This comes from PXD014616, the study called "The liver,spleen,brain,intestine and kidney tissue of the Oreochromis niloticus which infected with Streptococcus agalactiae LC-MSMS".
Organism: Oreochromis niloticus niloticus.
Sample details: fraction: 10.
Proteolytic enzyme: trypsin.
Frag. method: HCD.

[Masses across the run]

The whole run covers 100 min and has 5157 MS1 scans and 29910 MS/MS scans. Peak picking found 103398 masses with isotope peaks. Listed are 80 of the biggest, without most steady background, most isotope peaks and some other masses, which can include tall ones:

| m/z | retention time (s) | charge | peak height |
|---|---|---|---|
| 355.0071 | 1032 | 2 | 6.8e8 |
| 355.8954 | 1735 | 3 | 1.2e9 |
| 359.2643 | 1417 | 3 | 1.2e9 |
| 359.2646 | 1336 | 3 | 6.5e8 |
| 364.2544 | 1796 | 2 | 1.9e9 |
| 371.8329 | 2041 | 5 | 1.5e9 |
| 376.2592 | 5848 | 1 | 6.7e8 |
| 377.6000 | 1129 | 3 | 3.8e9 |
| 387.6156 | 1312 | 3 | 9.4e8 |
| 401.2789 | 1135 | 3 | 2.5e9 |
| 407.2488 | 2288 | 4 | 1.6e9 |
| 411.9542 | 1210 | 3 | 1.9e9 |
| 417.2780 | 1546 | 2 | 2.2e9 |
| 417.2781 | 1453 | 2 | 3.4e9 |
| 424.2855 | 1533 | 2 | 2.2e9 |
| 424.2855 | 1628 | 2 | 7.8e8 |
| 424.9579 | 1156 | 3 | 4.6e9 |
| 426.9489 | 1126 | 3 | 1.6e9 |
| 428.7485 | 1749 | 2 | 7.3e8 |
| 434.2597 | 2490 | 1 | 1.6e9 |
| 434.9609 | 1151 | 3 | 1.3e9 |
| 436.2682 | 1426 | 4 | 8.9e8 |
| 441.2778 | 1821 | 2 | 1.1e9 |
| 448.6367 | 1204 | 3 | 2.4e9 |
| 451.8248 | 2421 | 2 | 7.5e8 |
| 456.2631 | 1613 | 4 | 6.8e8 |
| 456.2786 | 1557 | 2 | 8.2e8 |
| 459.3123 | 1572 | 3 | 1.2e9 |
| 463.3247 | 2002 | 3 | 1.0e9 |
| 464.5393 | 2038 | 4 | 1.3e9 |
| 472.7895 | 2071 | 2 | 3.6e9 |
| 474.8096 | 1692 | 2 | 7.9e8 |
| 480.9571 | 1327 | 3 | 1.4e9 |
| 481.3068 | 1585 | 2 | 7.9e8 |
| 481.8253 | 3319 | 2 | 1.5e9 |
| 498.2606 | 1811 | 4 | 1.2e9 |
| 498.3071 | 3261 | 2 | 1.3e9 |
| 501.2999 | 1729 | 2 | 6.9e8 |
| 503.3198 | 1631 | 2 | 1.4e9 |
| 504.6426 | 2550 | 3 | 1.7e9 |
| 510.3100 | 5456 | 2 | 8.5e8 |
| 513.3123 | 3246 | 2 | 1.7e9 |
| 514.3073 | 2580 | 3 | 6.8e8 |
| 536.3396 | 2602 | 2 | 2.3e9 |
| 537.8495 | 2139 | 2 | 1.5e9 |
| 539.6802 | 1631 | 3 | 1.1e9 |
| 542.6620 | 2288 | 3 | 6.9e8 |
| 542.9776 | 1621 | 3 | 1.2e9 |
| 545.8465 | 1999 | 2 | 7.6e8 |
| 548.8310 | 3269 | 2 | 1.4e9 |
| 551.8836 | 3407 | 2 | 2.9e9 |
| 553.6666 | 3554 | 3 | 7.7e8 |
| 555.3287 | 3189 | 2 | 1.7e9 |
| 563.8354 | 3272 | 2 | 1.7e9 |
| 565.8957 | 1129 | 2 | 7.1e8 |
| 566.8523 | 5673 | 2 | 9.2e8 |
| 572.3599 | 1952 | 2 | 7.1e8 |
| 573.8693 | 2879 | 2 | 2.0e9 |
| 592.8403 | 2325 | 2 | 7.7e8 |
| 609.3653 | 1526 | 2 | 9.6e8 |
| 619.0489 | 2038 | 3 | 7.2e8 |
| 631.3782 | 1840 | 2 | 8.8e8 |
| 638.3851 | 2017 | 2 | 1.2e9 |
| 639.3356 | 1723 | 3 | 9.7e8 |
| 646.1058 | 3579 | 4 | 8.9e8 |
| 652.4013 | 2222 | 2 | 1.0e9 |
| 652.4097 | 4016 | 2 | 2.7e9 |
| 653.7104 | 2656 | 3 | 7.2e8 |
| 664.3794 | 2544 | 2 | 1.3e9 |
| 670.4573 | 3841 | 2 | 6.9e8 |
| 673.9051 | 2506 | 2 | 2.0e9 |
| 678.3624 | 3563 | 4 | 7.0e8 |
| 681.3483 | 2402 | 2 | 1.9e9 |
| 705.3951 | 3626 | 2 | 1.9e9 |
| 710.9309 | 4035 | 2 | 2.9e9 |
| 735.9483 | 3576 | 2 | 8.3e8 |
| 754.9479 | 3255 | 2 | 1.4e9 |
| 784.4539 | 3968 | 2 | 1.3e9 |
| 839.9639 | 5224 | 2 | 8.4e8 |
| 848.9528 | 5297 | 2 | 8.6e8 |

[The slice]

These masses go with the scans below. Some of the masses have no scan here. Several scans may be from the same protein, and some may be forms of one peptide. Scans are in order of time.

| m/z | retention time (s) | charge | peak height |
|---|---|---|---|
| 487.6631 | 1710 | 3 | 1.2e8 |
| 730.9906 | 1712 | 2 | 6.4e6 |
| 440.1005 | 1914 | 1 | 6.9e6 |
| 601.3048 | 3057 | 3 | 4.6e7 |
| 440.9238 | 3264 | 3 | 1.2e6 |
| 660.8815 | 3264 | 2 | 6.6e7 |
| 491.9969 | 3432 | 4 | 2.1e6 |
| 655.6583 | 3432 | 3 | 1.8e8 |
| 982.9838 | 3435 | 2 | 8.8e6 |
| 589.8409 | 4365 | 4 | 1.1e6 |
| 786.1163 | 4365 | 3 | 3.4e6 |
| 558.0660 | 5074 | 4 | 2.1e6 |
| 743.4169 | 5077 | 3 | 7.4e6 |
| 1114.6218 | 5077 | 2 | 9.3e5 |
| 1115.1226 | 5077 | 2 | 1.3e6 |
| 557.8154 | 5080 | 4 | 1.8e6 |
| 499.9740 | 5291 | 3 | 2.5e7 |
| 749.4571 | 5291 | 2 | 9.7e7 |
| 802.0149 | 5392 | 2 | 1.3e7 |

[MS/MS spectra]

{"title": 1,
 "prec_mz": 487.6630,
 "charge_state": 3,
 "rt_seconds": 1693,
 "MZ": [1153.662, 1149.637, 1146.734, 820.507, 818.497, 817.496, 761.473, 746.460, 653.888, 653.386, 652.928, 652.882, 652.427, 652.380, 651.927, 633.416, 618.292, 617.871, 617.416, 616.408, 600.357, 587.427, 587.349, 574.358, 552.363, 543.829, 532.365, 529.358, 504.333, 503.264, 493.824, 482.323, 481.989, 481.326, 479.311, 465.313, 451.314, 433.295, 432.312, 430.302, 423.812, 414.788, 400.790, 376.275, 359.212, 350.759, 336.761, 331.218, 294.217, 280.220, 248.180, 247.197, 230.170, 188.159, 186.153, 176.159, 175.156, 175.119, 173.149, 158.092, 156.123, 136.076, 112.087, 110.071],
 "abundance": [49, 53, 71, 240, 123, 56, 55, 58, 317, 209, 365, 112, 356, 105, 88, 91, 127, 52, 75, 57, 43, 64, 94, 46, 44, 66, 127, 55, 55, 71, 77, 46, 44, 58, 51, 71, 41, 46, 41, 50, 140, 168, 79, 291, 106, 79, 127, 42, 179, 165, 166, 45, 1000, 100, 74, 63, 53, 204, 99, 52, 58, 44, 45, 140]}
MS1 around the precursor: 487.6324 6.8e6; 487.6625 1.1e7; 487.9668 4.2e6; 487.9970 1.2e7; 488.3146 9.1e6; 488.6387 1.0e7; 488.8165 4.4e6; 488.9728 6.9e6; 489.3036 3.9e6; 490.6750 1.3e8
Marked peaks:
y1 +K[TMT6plex]: 376.28
y3 +GV: 532.37
y4 +T: 633.42
y5 +Q: 761.47
b1 +[TMT6plex]-K[TMT6plex]: 587.43
b1 2+: 294.22
b2 2+ +I: 350.76
b3 2+ +Q: 414.79
b4 2+ +T: 465.31
b5 2+ +G: 493.82
precursor-NH3 3+: 481.99
tag ion: 230.17
precursor-NH3 3+ isotope: 482.32
Ranked matches: {"[TMT6plex]-K[TMT6plex]IQTGVK[TMT6plex]": "firm"}

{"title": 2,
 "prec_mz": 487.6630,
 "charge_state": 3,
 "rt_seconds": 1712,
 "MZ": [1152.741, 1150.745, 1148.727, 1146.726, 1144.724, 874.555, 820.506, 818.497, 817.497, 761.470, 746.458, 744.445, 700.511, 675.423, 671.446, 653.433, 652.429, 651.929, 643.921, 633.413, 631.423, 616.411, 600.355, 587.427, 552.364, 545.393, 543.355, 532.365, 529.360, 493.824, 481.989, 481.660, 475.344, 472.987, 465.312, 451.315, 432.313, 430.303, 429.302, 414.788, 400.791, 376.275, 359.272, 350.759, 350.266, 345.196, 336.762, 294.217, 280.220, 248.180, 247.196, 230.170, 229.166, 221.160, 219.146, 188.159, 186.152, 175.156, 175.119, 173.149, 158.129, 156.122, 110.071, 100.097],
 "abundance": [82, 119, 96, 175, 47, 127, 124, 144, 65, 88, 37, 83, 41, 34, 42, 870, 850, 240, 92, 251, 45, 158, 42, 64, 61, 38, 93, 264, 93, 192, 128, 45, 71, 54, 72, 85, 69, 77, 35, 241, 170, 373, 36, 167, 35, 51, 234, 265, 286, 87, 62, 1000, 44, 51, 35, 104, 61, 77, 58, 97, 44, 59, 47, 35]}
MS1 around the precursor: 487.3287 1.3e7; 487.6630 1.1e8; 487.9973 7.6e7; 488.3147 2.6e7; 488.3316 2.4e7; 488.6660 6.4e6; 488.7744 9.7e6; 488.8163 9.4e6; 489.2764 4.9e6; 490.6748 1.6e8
Same precursor as scan 1 and at about the same time. The peaks in common include that scan's b2 2+, b3 2+, b4 2+, b5 2+, y1, y3, y4 and y5.
Marked peaks:
y1 +K[TMT6plex]: 376.28
y2 +V: 475.34
y3 +G: 532.37
y4 +T: 633.41
y5 +Q: 761.47
y6 +I: 874.56
b1 +[TMT6plex]-K[TMT6plex]: 587.43
b1 2+: 294.22
b2 +I: 700.51
b2 2+: 350.76
b3 2+ +Q: 414.79
b4 2+ +T: 465.31
b5 2+ +G: 493.82
b6 2+ +V: 543.36
y5-NH3: 744.45
precursor-H2O 3+: 481.66
precursor-NH3 3+: 481.99
tag ion: 230.17
Ranked matches: {"[TMT6plex]-K[TMT6plex]IQTGVK[TMT6plex]": "firm"}

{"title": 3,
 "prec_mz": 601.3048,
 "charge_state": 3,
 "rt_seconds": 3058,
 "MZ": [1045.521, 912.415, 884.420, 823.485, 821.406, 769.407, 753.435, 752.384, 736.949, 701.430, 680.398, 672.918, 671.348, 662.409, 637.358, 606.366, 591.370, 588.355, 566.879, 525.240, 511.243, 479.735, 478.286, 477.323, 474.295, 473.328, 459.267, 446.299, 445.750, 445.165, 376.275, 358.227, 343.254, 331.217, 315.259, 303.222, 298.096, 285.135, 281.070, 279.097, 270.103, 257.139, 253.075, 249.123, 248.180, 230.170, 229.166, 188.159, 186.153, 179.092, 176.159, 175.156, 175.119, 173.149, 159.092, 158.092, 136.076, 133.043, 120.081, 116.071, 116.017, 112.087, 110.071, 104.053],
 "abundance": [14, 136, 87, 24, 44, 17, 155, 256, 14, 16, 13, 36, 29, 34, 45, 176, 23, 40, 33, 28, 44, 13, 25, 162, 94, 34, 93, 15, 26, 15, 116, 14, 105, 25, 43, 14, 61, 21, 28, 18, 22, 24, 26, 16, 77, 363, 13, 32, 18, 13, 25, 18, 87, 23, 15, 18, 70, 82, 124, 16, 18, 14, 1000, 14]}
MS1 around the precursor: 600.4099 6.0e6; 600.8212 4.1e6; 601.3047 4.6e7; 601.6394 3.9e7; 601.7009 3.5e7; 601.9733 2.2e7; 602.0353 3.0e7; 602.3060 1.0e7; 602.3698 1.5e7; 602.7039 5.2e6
Marked peaks:
y1 +K[TMT6plex]: 376.28
y2 +T: 477.32
y3 +E: 606.37
y4 +F: 753.44
y5 2+ +H: 445.75
b1 +[TMT6plex]-L: 343.25
b2 +M: 474.30
b3 +Y: 637.36
b4 +D: 752.38
b5 +C[Carbamidomethyl]: 912.42
b6 2+ +H: 525.24
y3-H2O: 588.36
a1: 315.26
a2: 446.30
a5: 884.42
internal HF-CO: 257.14
internal C[Carbamidomethyl]H-CO: 270.10
internal YD: 279.10
internal HF: 285.14
internal C[Carbamidomethyl]H: 298.10
internal C[Carbamidomethyl]HF: 445.17
imm. M: 104.05
imm. H: 110.07
imm. F: 120.08
imm. C(cam): 133.04
imm. Y: 136.08
tag ion: 230.17
Ranked matches: {"[TMT6plex]-LMYDC[Carbamidomethyl]HFETK[TMT6plex]": "firm"}

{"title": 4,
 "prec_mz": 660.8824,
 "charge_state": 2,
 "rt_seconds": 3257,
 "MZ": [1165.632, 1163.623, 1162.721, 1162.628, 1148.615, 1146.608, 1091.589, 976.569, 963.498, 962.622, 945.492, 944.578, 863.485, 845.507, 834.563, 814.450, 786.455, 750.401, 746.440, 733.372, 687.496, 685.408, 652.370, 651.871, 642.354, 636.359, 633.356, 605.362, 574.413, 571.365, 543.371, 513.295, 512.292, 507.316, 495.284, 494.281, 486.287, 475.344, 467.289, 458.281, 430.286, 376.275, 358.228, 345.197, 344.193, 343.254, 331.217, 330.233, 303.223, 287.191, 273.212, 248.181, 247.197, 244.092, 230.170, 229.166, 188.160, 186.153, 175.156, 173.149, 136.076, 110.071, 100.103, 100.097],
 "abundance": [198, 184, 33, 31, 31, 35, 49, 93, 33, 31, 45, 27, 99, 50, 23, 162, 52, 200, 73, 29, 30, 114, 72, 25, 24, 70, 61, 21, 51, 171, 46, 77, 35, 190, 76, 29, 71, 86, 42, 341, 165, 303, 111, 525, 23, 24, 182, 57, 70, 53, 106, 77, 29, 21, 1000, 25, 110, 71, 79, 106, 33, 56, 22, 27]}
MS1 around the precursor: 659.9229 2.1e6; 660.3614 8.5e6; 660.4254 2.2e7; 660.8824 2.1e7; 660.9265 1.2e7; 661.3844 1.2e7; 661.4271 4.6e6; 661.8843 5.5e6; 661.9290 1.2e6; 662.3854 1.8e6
Marked peaks:
y1 +K[TMT6plex]: 376.28
y2 +M: 507.32
y3 +E: 636.36
y4 +N: 750.40
y5 +I: 863.49
y6 +L: 976.57
b1 +[TMT6plex]-D: 345.20
b2 +L: 458.28
b3 +I: 571.37
b4 +N: 685.41
b5 +E: 814.45
b6 +M: 945.49
y4-NH3: 733.37
a2: 430.29
a3: 543.37
a5: 786.46
precursor-H2O 2+: 651.87
precursor-NH3 2+: 652.37
internal NE: 244.09
tag ion: 230.17
Ranked matches: {"[TMT6plex]-DLINEMK[TMT6plex]": "firm"}

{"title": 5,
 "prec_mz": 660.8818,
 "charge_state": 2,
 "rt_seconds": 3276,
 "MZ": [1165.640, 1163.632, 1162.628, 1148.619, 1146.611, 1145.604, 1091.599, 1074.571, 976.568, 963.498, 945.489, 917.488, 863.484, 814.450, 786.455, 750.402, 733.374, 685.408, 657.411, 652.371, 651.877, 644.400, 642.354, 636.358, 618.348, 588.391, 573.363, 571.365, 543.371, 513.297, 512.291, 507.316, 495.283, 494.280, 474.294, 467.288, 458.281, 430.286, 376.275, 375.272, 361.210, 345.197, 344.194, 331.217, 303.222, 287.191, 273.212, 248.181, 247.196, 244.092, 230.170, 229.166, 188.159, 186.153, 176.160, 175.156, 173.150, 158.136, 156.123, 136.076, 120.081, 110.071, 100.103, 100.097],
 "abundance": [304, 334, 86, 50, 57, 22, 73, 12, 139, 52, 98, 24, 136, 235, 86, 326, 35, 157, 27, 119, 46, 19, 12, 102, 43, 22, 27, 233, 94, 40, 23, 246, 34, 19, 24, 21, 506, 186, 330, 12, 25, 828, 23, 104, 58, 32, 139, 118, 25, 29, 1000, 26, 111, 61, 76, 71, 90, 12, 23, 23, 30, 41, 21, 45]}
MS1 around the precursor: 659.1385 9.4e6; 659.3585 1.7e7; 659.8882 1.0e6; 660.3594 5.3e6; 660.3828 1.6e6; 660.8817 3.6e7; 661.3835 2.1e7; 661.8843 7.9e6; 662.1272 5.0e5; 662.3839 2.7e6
The same precursor as scan 4 and at about the same time. Recurring here: that scan's b5, b6, y1, y2, y3, y4, y5 and y6.
Marked peaks:
y1 +K[TMT6plex]: 376.28
y2 +M: 507.32
y3 +E: 636.36
y4 +N: 750.40
y5 +I: 863.48
y6 +L: 976.57
b1 +[TMT6plex]-D: 345.20
b2 +L: 458.28
b3 +I: 571.37
b4 +N: 685.41
b5 +E: 814.45
b6 +M: 945.49
y3-H2O: 618.35
y4-NH3: 733.37
a2: 430.29
a3: 543.37
a4: 657.41
a5: 786.46
precursor-H2O 2+: 651.88
precursor-NH3 2+: 652.37
internal NE: 244.09
tag ion: 230.17
Ranked matches: {"[TMT6plex]-DLINEMK[TMT6plex]": "firm"}

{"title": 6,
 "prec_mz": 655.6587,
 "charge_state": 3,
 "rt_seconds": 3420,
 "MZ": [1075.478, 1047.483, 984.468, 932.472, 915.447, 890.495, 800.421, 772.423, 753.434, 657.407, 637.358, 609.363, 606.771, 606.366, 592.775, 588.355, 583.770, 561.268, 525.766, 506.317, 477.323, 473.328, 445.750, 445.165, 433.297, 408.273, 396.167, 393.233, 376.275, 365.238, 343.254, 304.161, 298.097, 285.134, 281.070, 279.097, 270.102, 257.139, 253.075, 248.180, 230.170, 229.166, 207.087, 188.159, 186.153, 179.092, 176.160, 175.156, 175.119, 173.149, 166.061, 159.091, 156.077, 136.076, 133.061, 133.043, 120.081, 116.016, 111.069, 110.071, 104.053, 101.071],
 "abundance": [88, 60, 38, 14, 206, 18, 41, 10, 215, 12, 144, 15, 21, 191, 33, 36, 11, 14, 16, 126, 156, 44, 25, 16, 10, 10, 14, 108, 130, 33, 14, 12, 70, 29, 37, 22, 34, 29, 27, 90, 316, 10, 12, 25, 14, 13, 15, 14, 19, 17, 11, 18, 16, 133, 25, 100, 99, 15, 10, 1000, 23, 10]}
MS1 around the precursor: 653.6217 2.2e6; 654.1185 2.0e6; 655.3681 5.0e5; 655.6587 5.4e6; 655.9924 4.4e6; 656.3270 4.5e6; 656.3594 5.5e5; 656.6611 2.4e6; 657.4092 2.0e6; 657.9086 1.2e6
Compared with scan 3, the neutral mass is about 163.06 Da heavier. Shared peaks include that scan's y1, y2, y3, y4 and y5 2+. Shifted by that mass: that scan's b1 to 506.32 (b2 here), b2 to 637.36 (b3 here), b3 to 800.42 (b4 here), b4 to 915.45 (b5 here), b5 to 1075.48 (b6 here).
Marked peaks:
y1 +K[TMT6plex]: 376.28
y2 +T: 477.32
y3 +E: 606.37
y4 +F: 753.43
y5 +H: 890.50
y5 2+: 445.75
y6 2+ +C[Carbamidomethyl]: 525.77
b1 +[TMT6plex]-Y: 393.23
b2 +L: 506.32
b3 +M: 637.36
b4 +Y: 800.42
b5 +D: 915.45
b6 +C[Carbamidomethyl]: 1075.48
b7 2+ +H: 606.77
y3-H2O: 588.36
a1: 365.24
a3: 609.36
a4: 772.42
a6: 1047.48
internal HF-CO: 257.14
internal C[Carbamidomethyl]H-CO: 270.10
internal YD: 279.10
internal HF: 285.13
internal C[Carbamidomethyl]H: 298.10
internal C[Carbamidomethyl]HF: 445.17
imm. M: 104.05
imm. H: 110.07
imm. F: 120.08
imm. C(cam): 133.04
imm. Y: 136.08
tag ion: 230.17
Ranked matches: {"[TMT6plex]-YLMYDC[Carbamidomethyl]HFETK[TMT6plex]": "firm"}

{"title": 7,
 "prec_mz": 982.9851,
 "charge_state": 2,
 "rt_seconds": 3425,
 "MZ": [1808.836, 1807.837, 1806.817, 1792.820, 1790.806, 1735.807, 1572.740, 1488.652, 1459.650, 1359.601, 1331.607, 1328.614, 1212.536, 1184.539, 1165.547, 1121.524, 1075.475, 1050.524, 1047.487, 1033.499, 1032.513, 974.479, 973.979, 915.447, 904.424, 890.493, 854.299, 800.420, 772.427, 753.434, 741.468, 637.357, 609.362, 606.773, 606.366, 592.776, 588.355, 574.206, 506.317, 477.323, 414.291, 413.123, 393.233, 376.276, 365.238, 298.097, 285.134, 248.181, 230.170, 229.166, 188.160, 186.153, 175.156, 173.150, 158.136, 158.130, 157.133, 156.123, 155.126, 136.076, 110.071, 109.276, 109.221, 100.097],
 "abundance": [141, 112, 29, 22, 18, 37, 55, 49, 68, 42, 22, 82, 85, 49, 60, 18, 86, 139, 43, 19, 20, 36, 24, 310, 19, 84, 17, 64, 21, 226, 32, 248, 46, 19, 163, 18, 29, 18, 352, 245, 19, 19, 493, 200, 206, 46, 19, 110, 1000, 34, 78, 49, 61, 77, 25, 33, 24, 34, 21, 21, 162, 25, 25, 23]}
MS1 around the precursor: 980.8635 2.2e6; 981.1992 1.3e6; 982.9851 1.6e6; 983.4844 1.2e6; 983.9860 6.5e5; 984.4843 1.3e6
The same neutral mass as scan 6, in a different charge state and at about the same time. The peaks in common include that scan's b5, b6, b7 2+, y1, y2, y3, y4 and y5.
Marked peaks:
y1 +K[TMT6plex]: 376.28
y2 +T: 477.32
y3 +E: 606.37
y4 +F: 753.43
y5 +H: 890.49
y6 +C[Carbamidomethyl]: 1050.52
y7 +D: 1165.55
y8 +Y: 1328.61
y9 +M: 1459.65
y10 +L: 1572.74
b1 +[TMT6plex]-Y: 393.23
b2 +L: 506.32
b3 +M: 637.36
b4 +Y: 800.42
b5 +D: 915.45
b6 +C[Carbamidomethyl]: 1075.48
b7 +H: 1212.54
b7 2+: 606.77
b8 +F: 1359.60
b9 +E: 1488.65
y3-H2O: 588.36
y6-H2O: 1032.51
y6-NH3: 1033.50
a1: 365.24
a3: 609.36
a4: 772.43
a6: 1047.49
a7: 1184.54
a8: 1331.61
precursor-H2O 2+: 973.98
precursor-NH3 2+: 974.48
internal HF: 285.13
internal C[Carbamidomethyl]H: 298.10
internal DC[Carbamidomethyl]H: 413.12
internal C[Carbamidomethyl]HFE: 574.21
imm. H: 110.07
imm. Y: 136.08
tag ion: 230.17
Ranked matches: {"[TMT6plex]-YLMYDC[Carbamidomethyl]HFETK[TMT6plex]": "firm"}

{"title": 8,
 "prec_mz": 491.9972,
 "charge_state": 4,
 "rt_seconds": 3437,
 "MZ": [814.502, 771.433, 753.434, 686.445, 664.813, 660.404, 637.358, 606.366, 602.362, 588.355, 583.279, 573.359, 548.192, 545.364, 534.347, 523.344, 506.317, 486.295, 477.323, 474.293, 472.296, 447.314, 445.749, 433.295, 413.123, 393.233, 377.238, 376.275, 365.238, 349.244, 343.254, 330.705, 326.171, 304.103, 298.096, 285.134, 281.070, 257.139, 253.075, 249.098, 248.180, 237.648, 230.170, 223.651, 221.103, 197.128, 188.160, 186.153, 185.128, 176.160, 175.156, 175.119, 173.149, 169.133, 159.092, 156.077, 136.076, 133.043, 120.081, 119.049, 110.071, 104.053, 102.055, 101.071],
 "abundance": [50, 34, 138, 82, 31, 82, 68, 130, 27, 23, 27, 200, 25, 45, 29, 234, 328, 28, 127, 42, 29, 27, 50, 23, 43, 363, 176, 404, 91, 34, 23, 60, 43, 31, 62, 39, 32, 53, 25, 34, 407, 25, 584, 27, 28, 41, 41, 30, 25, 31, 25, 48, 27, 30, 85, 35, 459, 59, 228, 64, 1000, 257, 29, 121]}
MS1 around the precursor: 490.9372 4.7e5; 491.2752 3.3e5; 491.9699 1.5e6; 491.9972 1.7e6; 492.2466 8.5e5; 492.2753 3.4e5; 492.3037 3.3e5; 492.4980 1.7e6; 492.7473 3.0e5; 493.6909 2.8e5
The same neutral mass as scan 7, in a different charge state and at about the same time. Recurring here: scan 7's b1, b2, b3, y1, y2, y3 and y4.
Marked peaks:
y1 +K[TMT6plex]: 376.28
y2 +T: 477.32
y3 +E: 606.37
y4 +F: 753.43
y5 2+ +H: 445.75
y7 2+ +DC[Carbamidomethyl]: 583.28
y8 2+ +Y: 664.81
b1 +[TMT6plex]-Y: 393.23
b2 +L: 506.32
b3 +M: 637.36
y3-H2O: 588.36
a1: 365.24
internal HF-CO: 257.14
internal HF: 285.13
internal C[Carbamidomethyl]H: 298.10
internal DC[Carbamidomethyl]H: 413.12
imm. E: 102.06
imm. M: 104.05
imm. H: 110.07
imm. F: 120.08
imm. C(cam): 133.04
imm. Y: 136.08
tag ion: 230.17
Ranked matches: {"[TMT6plex]-YLMYDC[Carbamidomethyl]HFETK[TMT6plex]": "firm"}

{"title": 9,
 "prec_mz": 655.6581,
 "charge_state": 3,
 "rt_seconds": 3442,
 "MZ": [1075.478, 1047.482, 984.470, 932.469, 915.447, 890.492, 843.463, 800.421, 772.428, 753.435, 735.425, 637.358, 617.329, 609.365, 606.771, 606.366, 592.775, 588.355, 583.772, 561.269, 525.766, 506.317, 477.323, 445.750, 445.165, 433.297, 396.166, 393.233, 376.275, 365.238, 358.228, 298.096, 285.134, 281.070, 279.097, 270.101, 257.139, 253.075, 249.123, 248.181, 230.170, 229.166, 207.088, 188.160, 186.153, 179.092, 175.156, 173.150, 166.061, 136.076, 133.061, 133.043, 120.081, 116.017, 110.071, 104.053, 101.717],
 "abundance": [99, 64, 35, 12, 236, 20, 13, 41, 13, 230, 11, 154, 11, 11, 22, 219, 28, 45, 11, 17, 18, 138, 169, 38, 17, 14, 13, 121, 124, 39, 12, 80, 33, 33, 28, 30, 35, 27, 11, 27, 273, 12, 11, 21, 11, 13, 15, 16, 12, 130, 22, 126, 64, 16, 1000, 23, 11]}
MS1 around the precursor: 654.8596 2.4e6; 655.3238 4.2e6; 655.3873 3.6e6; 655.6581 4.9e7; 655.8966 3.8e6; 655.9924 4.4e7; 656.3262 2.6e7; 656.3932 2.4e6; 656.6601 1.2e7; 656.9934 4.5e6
Same precursor as scan 6 and at about the same time. Recurring here: scan 6's b7 2+, y1, y2, y3, y4, y5, y5 2+ and y6 2+.
Marked peaks:
y1 +K[TMT6plex]: 376.28
y2 +T: 477.32
y3 +E: 606.37
y4 +F: 753.44
y5 +H: 890.49
y5 2+: 445.75
y6 2+ +C[Carbamidomethyl]: 525.77
b1 +[TMT6plex]-Y: 393.23
b2 +L: 506.32
b3 +M: 637.36
b4 +Y: 800.42
b5 +D: 915.45
b6 +C[Carbamidomethyl]: 1075.48
b7 2+ +H: 606.77
y3-H2O: 588.36
y4-H2O: 735.43
a1: 365.24
a3: 609.37
a4: 772.43
a6: 1047.48
internal HF-CO: 257.14
internal C[Carbamidomethyl]H-CO: 270.10
internal YD: 279.10
internal HF: 285.13
internal C[Carbamidomethyl]H: 298.10
internal C[Carbamidomethyl]HF: 445.17
imm. M: 104.05
imm. H: 110.07
imm. F: 120.08
imm. C(cam): 133.04
imm. Y: 136.08
tag ion: 230.17
Ranked matches: {"[TMT6plex]-YLMYDC[Carbamidomethyl]HFETK[TMT6plex]": "firm"}

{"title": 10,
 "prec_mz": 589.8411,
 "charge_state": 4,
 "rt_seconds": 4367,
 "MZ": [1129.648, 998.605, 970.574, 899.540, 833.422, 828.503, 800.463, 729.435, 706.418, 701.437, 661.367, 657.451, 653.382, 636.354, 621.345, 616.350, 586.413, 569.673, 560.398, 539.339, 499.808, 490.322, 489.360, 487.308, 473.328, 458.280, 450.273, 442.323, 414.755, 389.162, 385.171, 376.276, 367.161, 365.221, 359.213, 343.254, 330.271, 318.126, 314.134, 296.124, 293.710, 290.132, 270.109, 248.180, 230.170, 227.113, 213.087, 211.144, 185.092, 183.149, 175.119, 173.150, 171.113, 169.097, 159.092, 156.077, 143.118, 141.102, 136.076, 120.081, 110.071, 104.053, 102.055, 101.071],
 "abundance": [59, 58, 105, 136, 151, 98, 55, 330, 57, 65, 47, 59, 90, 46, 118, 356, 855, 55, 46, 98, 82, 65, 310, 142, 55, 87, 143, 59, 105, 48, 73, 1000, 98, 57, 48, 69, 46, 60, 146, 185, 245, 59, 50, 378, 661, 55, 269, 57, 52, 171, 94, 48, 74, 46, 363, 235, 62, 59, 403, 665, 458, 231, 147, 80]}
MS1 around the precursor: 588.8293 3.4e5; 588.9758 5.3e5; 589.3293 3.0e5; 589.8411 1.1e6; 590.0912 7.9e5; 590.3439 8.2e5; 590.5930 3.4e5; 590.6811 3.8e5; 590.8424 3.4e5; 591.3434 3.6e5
Marked peaks:
y1 +K[TMT6plex]: 376.28
y2 +I: 489.36
y3 +P: 586.41
y3 2+: 293.71
y4 +A: 657.45
y7 +PDT: 970.57
b2 +K[TMT6plex]E: 487.31
b3 +E: 616.35
b4 +L: 729.44
b4 2+: 365.22
b5 +V: 828.50
b5 2+: 414.76
b6 +A: 899.54
b6 2+: 450.27
b7 +V: 998.61
b7 2+: 499.81
b8 +M: 1129.65
a1: 330.27
a4: 701.44
internal AP-CO: 141.10
internal VA-CO: 143.12
internal AP: 169.10
internal VA: 171.11
internal PI-CO: 183.15
internal PD-CO: 185.09
internal PI: 211.14
internal PD: 213.09
internal MW-CO: 290.13
internal PDT-H2O: 296.12
internal PDT: 314.13
internal MW: 318.13
internal APDT: 385.17
internal MWA: 389.16
imm. E: 102.06
imm. M: 104.05
imm. W: 159.09
tag ion: 230.17
Ranked matches: {"K[TMT6plex]EELVAVMWAPDTAPIK[TMT6plex]": "good"}

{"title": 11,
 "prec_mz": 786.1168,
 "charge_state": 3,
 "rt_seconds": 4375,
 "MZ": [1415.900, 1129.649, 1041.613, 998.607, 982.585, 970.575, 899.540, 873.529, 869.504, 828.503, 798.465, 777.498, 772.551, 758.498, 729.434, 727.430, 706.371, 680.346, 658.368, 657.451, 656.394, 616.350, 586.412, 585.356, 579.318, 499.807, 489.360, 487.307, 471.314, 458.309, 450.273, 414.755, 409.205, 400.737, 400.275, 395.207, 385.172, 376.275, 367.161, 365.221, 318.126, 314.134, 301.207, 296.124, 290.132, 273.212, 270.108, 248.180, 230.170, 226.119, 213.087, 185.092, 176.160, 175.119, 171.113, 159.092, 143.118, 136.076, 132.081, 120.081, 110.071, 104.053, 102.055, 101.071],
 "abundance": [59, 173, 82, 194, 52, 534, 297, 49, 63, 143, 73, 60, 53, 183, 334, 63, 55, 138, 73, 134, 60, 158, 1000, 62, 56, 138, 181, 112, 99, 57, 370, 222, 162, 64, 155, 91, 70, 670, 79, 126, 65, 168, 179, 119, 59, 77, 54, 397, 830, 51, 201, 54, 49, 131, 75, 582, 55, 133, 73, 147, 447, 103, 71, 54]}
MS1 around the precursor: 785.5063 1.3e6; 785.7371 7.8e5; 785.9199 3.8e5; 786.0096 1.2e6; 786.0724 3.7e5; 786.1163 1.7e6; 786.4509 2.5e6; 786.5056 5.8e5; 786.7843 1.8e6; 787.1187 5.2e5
The same neutral mass as scan 10, in a different charge state and at about the same time. The peaks in common include scan 10's b7, b7 2+, b8, y1, y2, y3, y4 and y7.
Marked peaks:
y1 +K[TMT6plex]: 376.28
y2 +I: 489.36
y3 +P: 586.41
y4 +A: 657.45
y5 +T: 758.50
y6 +D: 873.53
y7 +P: 970.58
y8 +A: 1041.61
b2 +K[TMT6plex]E: 487.31
b3 +E: 616.35
b4 +L: 729.43
b4 2+: 365.22
b5 +V: 828.50
b5 2+: 414.76
b6 +A: 899.54
b6 2+: 450.27
b7 +V: 998.61
b7 2+: 499.81
b8 +M: 1129.65
b9 2+ +W: 658.37
internal VA-CO: 143.12
internal VA: 171.11
internal PD-CO: 185.09
internal PD: 213.09
internal MW-CO: 290.13
internal PDT-H2O: 296.12
internal PDT: 314.13
internal MW: 318.13
internal APDT: 385.17
imm. E: 102.06
imm. M: 104.05
imm. W: 159.09
tag ion: 230.17
Ranked matches: {"K[TMT6plex]EELVAVMWAPDTAPIK[TMT6plex]": "fair", "[TMT6plex]-KEELVAVMWAPDTAPIK[TMT6plex]": "speculative"}

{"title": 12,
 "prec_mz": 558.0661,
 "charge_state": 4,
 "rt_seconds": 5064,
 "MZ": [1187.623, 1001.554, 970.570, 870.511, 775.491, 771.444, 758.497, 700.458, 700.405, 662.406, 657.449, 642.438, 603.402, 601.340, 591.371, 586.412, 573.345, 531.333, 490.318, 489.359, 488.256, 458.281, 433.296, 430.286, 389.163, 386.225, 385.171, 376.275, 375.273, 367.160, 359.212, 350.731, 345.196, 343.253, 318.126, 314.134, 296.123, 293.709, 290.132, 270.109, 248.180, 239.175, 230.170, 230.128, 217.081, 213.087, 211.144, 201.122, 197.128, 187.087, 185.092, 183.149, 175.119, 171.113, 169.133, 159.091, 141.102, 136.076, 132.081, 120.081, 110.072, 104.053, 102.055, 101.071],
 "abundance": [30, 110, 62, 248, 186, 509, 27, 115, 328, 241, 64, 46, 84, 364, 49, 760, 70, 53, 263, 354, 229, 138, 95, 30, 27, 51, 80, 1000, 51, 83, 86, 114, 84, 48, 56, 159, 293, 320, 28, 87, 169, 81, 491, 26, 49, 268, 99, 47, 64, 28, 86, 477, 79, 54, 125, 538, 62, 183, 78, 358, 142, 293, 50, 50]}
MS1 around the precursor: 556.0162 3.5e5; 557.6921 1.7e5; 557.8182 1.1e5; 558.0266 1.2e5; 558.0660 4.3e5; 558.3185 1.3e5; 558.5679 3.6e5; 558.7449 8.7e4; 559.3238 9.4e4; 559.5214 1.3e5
Marked peaks:
y1 +K[TMT6plex]: 376.28
y2 +I: 489.36
y3 +P: 586.41
y3 2+: 293.71
y4 +A: 657.45
y5 +T: 758.50
y7 +PD: 970.57
b1 +[TMT6plex]-E: 359.21
b2 +E: 488.26
b3 +L: 601.34
b4 +V: 700.41
b5 +A: 771.44
b6 +V: 870.51
b7 +M: 1001.55
b8 +W: 1187.62
a3: 573.35
internal VA: 171.11
internal PI-CO: 183.15
internal PD-CO: 185.09
internal PI: 211.14
internal PD: 213.09
internal DT: 217.08
internal MW-CO: 290.13
internal PDT-H2O: 296.12
internal PDT: 314.13
internal MW: 318.13
internal APDT: 385.17
internal MWA: 389.16
imm. E: 102.06
imm. M: 104.05
imm. W: 159.09
tag ion: 230.17
Ranked matches: {"[TMT6plex]-EELVAVMWAPDTAPIK[TMT6plex] with an M+1 precursor": "firm"}

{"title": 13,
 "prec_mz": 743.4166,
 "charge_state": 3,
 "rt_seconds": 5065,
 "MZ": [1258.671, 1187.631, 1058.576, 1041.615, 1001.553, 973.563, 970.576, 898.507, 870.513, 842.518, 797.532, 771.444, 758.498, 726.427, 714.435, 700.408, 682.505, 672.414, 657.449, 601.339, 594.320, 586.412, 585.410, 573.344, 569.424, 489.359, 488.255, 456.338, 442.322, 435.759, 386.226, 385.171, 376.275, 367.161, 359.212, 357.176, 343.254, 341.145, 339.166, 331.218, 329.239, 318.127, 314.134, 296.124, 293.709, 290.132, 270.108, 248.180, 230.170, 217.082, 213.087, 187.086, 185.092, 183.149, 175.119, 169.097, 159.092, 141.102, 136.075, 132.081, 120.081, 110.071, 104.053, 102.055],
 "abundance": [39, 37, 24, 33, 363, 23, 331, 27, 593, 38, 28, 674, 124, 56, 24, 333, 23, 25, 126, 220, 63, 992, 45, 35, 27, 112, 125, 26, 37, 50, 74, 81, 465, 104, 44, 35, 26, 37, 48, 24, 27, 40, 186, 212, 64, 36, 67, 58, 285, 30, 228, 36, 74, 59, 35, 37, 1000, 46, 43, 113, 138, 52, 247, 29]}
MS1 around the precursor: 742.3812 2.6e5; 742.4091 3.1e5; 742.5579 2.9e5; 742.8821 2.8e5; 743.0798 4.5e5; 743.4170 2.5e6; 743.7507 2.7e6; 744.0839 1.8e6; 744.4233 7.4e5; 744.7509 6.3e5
Against scan 10, this peptide measures about 128.11 Da lighter. The peaks in common include scan 10's y1, y2, y3, y3 2+, y4 and y7. Moved by the same mass: scan 10's b3 to 488.26 (b2 here), b4 to 601.34 (b3 here), b5 to 700.41 (b4 here), b6 to 771.44 (b5 here), b7 to 870.51 (b6 here).
Marked peaks:
y1 +K[TMT6plex]: 376.28
y2 +I: 489.36
y3 +P: 586.41
y3 2+: 293.71
y4 +A: 657.45
y5 +T: 758.50
y7 +PD: 970.58
y8 +A: 1041.62
b1 +[TMT6plex]-E: 359.21
b2 +E: 488.26
b3 +L: 601.34
b4 +V: 700.41
b5 +A: 771.44
b6 +V: 870.51
b7 +M: 1001.55
b8 +W: 1187.63
b9 +A: 1258.67
a1: 331.22
a3: 573.34
a4: 672.41
a6: 842.52
a7: 973.56
internal AP-CO: 141.10
internal AP: 169.10
internal PD-CO: 185.09
internal PD: 213.09
internal DT: 217.08
internal MW-CO: 290.13
internal PDT-H2O: 296.12
internal PDT: 314.13
internal MW: 318.13
internal APDT: 385.17
imm. E: 102.06
imm. M: 104.05
imm. W: 159.09
tag ion: 230.17
Ranked matches: {"[TMT6plex]-EELVAVMWAPDTAPIK[TMT6plex]": "firm"}

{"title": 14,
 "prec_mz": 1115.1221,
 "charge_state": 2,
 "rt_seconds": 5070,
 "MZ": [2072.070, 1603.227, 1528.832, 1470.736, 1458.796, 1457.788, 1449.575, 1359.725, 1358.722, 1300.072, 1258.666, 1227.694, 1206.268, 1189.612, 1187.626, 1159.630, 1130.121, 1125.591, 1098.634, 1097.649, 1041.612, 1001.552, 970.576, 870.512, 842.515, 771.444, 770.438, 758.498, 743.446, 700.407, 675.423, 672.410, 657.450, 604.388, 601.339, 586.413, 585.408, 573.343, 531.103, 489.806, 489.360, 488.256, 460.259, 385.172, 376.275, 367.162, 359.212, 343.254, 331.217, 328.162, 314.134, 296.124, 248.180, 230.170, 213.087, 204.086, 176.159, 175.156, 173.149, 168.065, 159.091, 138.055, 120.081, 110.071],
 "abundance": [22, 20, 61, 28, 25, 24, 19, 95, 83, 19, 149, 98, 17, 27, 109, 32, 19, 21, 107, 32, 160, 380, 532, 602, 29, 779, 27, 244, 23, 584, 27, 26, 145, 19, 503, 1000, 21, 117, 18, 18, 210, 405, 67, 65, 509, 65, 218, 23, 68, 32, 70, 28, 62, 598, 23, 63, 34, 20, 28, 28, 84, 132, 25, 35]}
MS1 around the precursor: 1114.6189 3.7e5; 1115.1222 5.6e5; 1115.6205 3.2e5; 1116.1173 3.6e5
Marked peaks:
y1 +K[TMT6plex]: 376.28
y2 +I: 489.36
y3 +P: 586.41
y4 +A: 657.45
y5 +T: 758.50
y7 +PD: 970.58
y8 +A: 1041.61
y9 +W: 1227.69
y10 +M: 1358.72
y11 +V: 1457.79
y12 +A: 1528.83
b1 +[TMT6plex]-E: 359.21
b2 +E: 488.26
b3 +L: 601.34
b4 +V: 700.41
b5 +A: 771.44
b6 +V: 870.51
b7 +M: 1001.55
b8 +W: 1187.63
b9 +A: 1258.67
b11 +PD: 1470.74
a1: 331.22
a2: 460.26
a3: 573.34
a4: 672.41
a5: 743.45
a6: 842.52
a8: 1159.63
internal PD: 213.09
internal PDT-H2O: 296.12
internal PDT: 314.13
internal APDT: 385.17
imm. W: 159.09
tag ion: 230.17
y10 isotope: 1359.73
y11 isotope: 1458.80
Ranked matches: {"[TMT6plex]-EELVAVMWAPDTAPIK[TMT6plex] with an M+1 precursor": "firm"}

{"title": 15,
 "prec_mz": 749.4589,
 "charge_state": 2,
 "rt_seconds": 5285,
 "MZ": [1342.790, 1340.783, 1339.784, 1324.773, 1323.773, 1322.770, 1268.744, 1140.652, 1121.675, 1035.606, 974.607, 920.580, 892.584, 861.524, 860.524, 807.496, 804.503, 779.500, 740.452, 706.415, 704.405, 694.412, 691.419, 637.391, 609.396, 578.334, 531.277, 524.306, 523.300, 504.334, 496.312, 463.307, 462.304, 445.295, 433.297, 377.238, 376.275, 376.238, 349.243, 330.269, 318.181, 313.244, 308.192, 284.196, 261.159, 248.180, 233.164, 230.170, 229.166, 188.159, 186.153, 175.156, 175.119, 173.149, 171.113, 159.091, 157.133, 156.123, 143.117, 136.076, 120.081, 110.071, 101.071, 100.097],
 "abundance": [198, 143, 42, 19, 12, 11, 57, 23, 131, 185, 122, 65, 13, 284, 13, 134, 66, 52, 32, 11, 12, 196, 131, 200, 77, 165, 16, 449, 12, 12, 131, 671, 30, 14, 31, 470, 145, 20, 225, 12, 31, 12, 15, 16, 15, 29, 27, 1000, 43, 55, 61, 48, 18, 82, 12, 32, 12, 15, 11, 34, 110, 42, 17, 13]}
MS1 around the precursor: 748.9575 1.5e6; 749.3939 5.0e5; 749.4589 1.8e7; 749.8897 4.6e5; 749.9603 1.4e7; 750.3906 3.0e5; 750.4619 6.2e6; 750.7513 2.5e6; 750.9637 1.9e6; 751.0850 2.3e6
Marked peaks:
y1 +K[TMT6plex]: 376.28
y2 +S: 463.31
y3 +D: 578.33
y4 +L: 691.42
y5 +L: 804.50
y6 +G: 861.52
y7 +I: 974.61
y8 +F: 1121.68
b1 +[TMT6plex]-F: 377.24
b2 +F: 524.31
b3 +I: 637.39
b4 +G: 694.41
b5 +L: 807.50
b6 +L: 920.58
b7 +D: 1035.61
y2-H2O: 445.30
a1: 349.24
a2: 496.31
a3: 609.40
a5: 779.50
a6: 892.58
precursor-H2O 2+: 740.45
internal IG-CO: 143.12
internal IG: 171.11
internal FI-CO: 233.16
internal FI: 261.16
internal IGL: 284.20
internal FIG: 318.18
imm. F: 120.08
tag ion: 230.17
Ranked matches: {"[TMT6plex]-FFIGLLDSK[TMT6plex]": "firm"}

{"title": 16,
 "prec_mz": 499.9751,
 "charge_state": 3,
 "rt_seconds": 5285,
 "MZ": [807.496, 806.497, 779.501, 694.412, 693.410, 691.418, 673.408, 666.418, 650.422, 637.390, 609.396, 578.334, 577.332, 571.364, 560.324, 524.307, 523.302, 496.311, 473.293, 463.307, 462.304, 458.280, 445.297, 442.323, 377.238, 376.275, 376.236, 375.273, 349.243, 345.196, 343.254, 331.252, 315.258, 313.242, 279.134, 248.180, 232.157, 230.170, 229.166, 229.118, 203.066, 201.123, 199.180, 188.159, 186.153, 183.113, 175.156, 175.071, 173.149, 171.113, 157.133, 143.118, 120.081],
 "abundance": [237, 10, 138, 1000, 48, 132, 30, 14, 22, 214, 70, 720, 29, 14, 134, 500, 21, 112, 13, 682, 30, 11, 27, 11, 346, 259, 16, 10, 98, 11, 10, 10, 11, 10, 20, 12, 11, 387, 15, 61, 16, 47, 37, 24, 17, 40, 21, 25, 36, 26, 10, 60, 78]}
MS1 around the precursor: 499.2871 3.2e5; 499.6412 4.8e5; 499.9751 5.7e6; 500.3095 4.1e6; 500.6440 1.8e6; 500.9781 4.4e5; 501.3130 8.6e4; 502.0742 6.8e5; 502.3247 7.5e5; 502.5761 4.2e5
Same neutral mass as scan 15, at another charge and at about the same time. The peaks in common include that scan's b2, b3, b4, b5, y1, y2, y3 and y4.
Marked peaks:
y1 +K[TMT6plex]: 376.28
y2 +S: 463.31
y2 2+: 232.16
y3 +D: 578.33
y4 +L: 691.42
b1 +[TMT6plex]-F: 377.24
b2 +F: 524.31
b3 +I: 637.39
b4 +G: 694.41
b5 +L: 807.50
y2-H2O: 445.30
y3-H2O: 560.32
y4-H2O: 673.41
a1: 349.24
a2: 496.31
a3: 609.40
a4: 666.42
a5: 779.50
internal IG-CO: 143.12
internal IG: 171.11
internal DS-CO: 175.07
internal LD-CO: 201.12
internal DS: 203.07
internal LD: 229.12
imm. F: 120.08
tag ion: 230.17
Ranked matches: {"[TMT6plex]-FFIGLLDSK[TMT6plex]": "firm"}

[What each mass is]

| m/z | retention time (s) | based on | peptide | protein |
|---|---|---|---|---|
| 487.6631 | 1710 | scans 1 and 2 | [TMT6plex]-K[TMT6plex]IQTGVK[TMT6plex] | cfl1l |
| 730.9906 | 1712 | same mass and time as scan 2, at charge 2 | [TMT6plex]-K[TMT6plex]IQTGVK[TMT6plex] | cfl1l |
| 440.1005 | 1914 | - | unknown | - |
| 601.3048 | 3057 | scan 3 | [TMT6plex]-LMYDC[Carbamidomethyl]HFETK[TMT6plex] | cfl1l |
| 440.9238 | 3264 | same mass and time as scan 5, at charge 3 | [TMT6plex]-DLINEMK[TMT6plex] | cfl1l |
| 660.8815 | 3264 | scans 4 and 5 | [TMT6plex]-DLINEMK[TMT6plex] | cfl1l |
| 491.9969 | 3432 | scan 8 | [TMT6plex]-YLMYDC[Carbamidomethyl]HFETK[TMT6plex] | cfl1l |
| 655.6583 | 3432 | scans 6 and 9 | [TMT6plex]-YLMYDC[Carbamidomethyl]HFETK[TMT6plex] | cfl1l |
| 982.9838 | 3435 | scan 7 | [TMT6plex]-YLMYDC[Carbamidomethyl]HFETK[TMT6plex] | cfl1l |
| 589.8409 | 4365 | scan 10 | K[TMT6plex]EELVAVMWAPDTAPIK[TMT6plex] | cfl1l |
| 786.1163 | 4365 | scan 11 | K[TMT6plex]EELVAVMWAPDTAPIK[TMT6plex] (site uncertain) | cfl1l |
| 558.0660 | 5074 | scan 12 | [TMT6plex]-EELVAVMWAPDTAPIK[TMT6plex] with an M+1 precursor | cfl1l |
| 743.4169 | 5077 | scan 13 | [TMT6plex]-EELVAVMWAPDTAPIK[TMT6plex] | cfl1l |
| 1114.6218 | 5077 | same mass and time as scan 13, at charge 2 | [TMT6plex]-EELVAVMWAPDTAPIK[TMT6plex] | cfl1l |
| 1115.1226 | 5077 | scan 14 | [TMT6plex]-EELVAVMWAPDTAPIK[TMT6plex] with an M+1 precursor | cfl1l |
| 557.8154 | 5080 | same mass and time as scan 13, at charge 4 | [TMT6plex]-EELVAVMWAPDTAPIK[TMT6plex] | cfl1l |
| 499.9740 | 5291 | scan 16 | [TMT6plex]-FFIGLLDSK[TMT6plex] | cfl1l |
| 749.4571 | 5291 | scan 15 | [TMT6plex]-FFIGLLDSK[TMT6plex] | cfl1l |
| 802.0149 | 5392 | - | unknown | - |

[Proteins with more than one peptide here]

- Scans 1, 2, 3, 4, 5, 6, 7, 8, 9, 10, 11, 12, 13, 14, 15 and 16: 7 peptides of Cofilin 1 (non-muscle), like (cfl1l, I3JUP2). These scans cover residues 13-19, 65-73, 77-87, 92-108 and 122-128 of its 156 residues.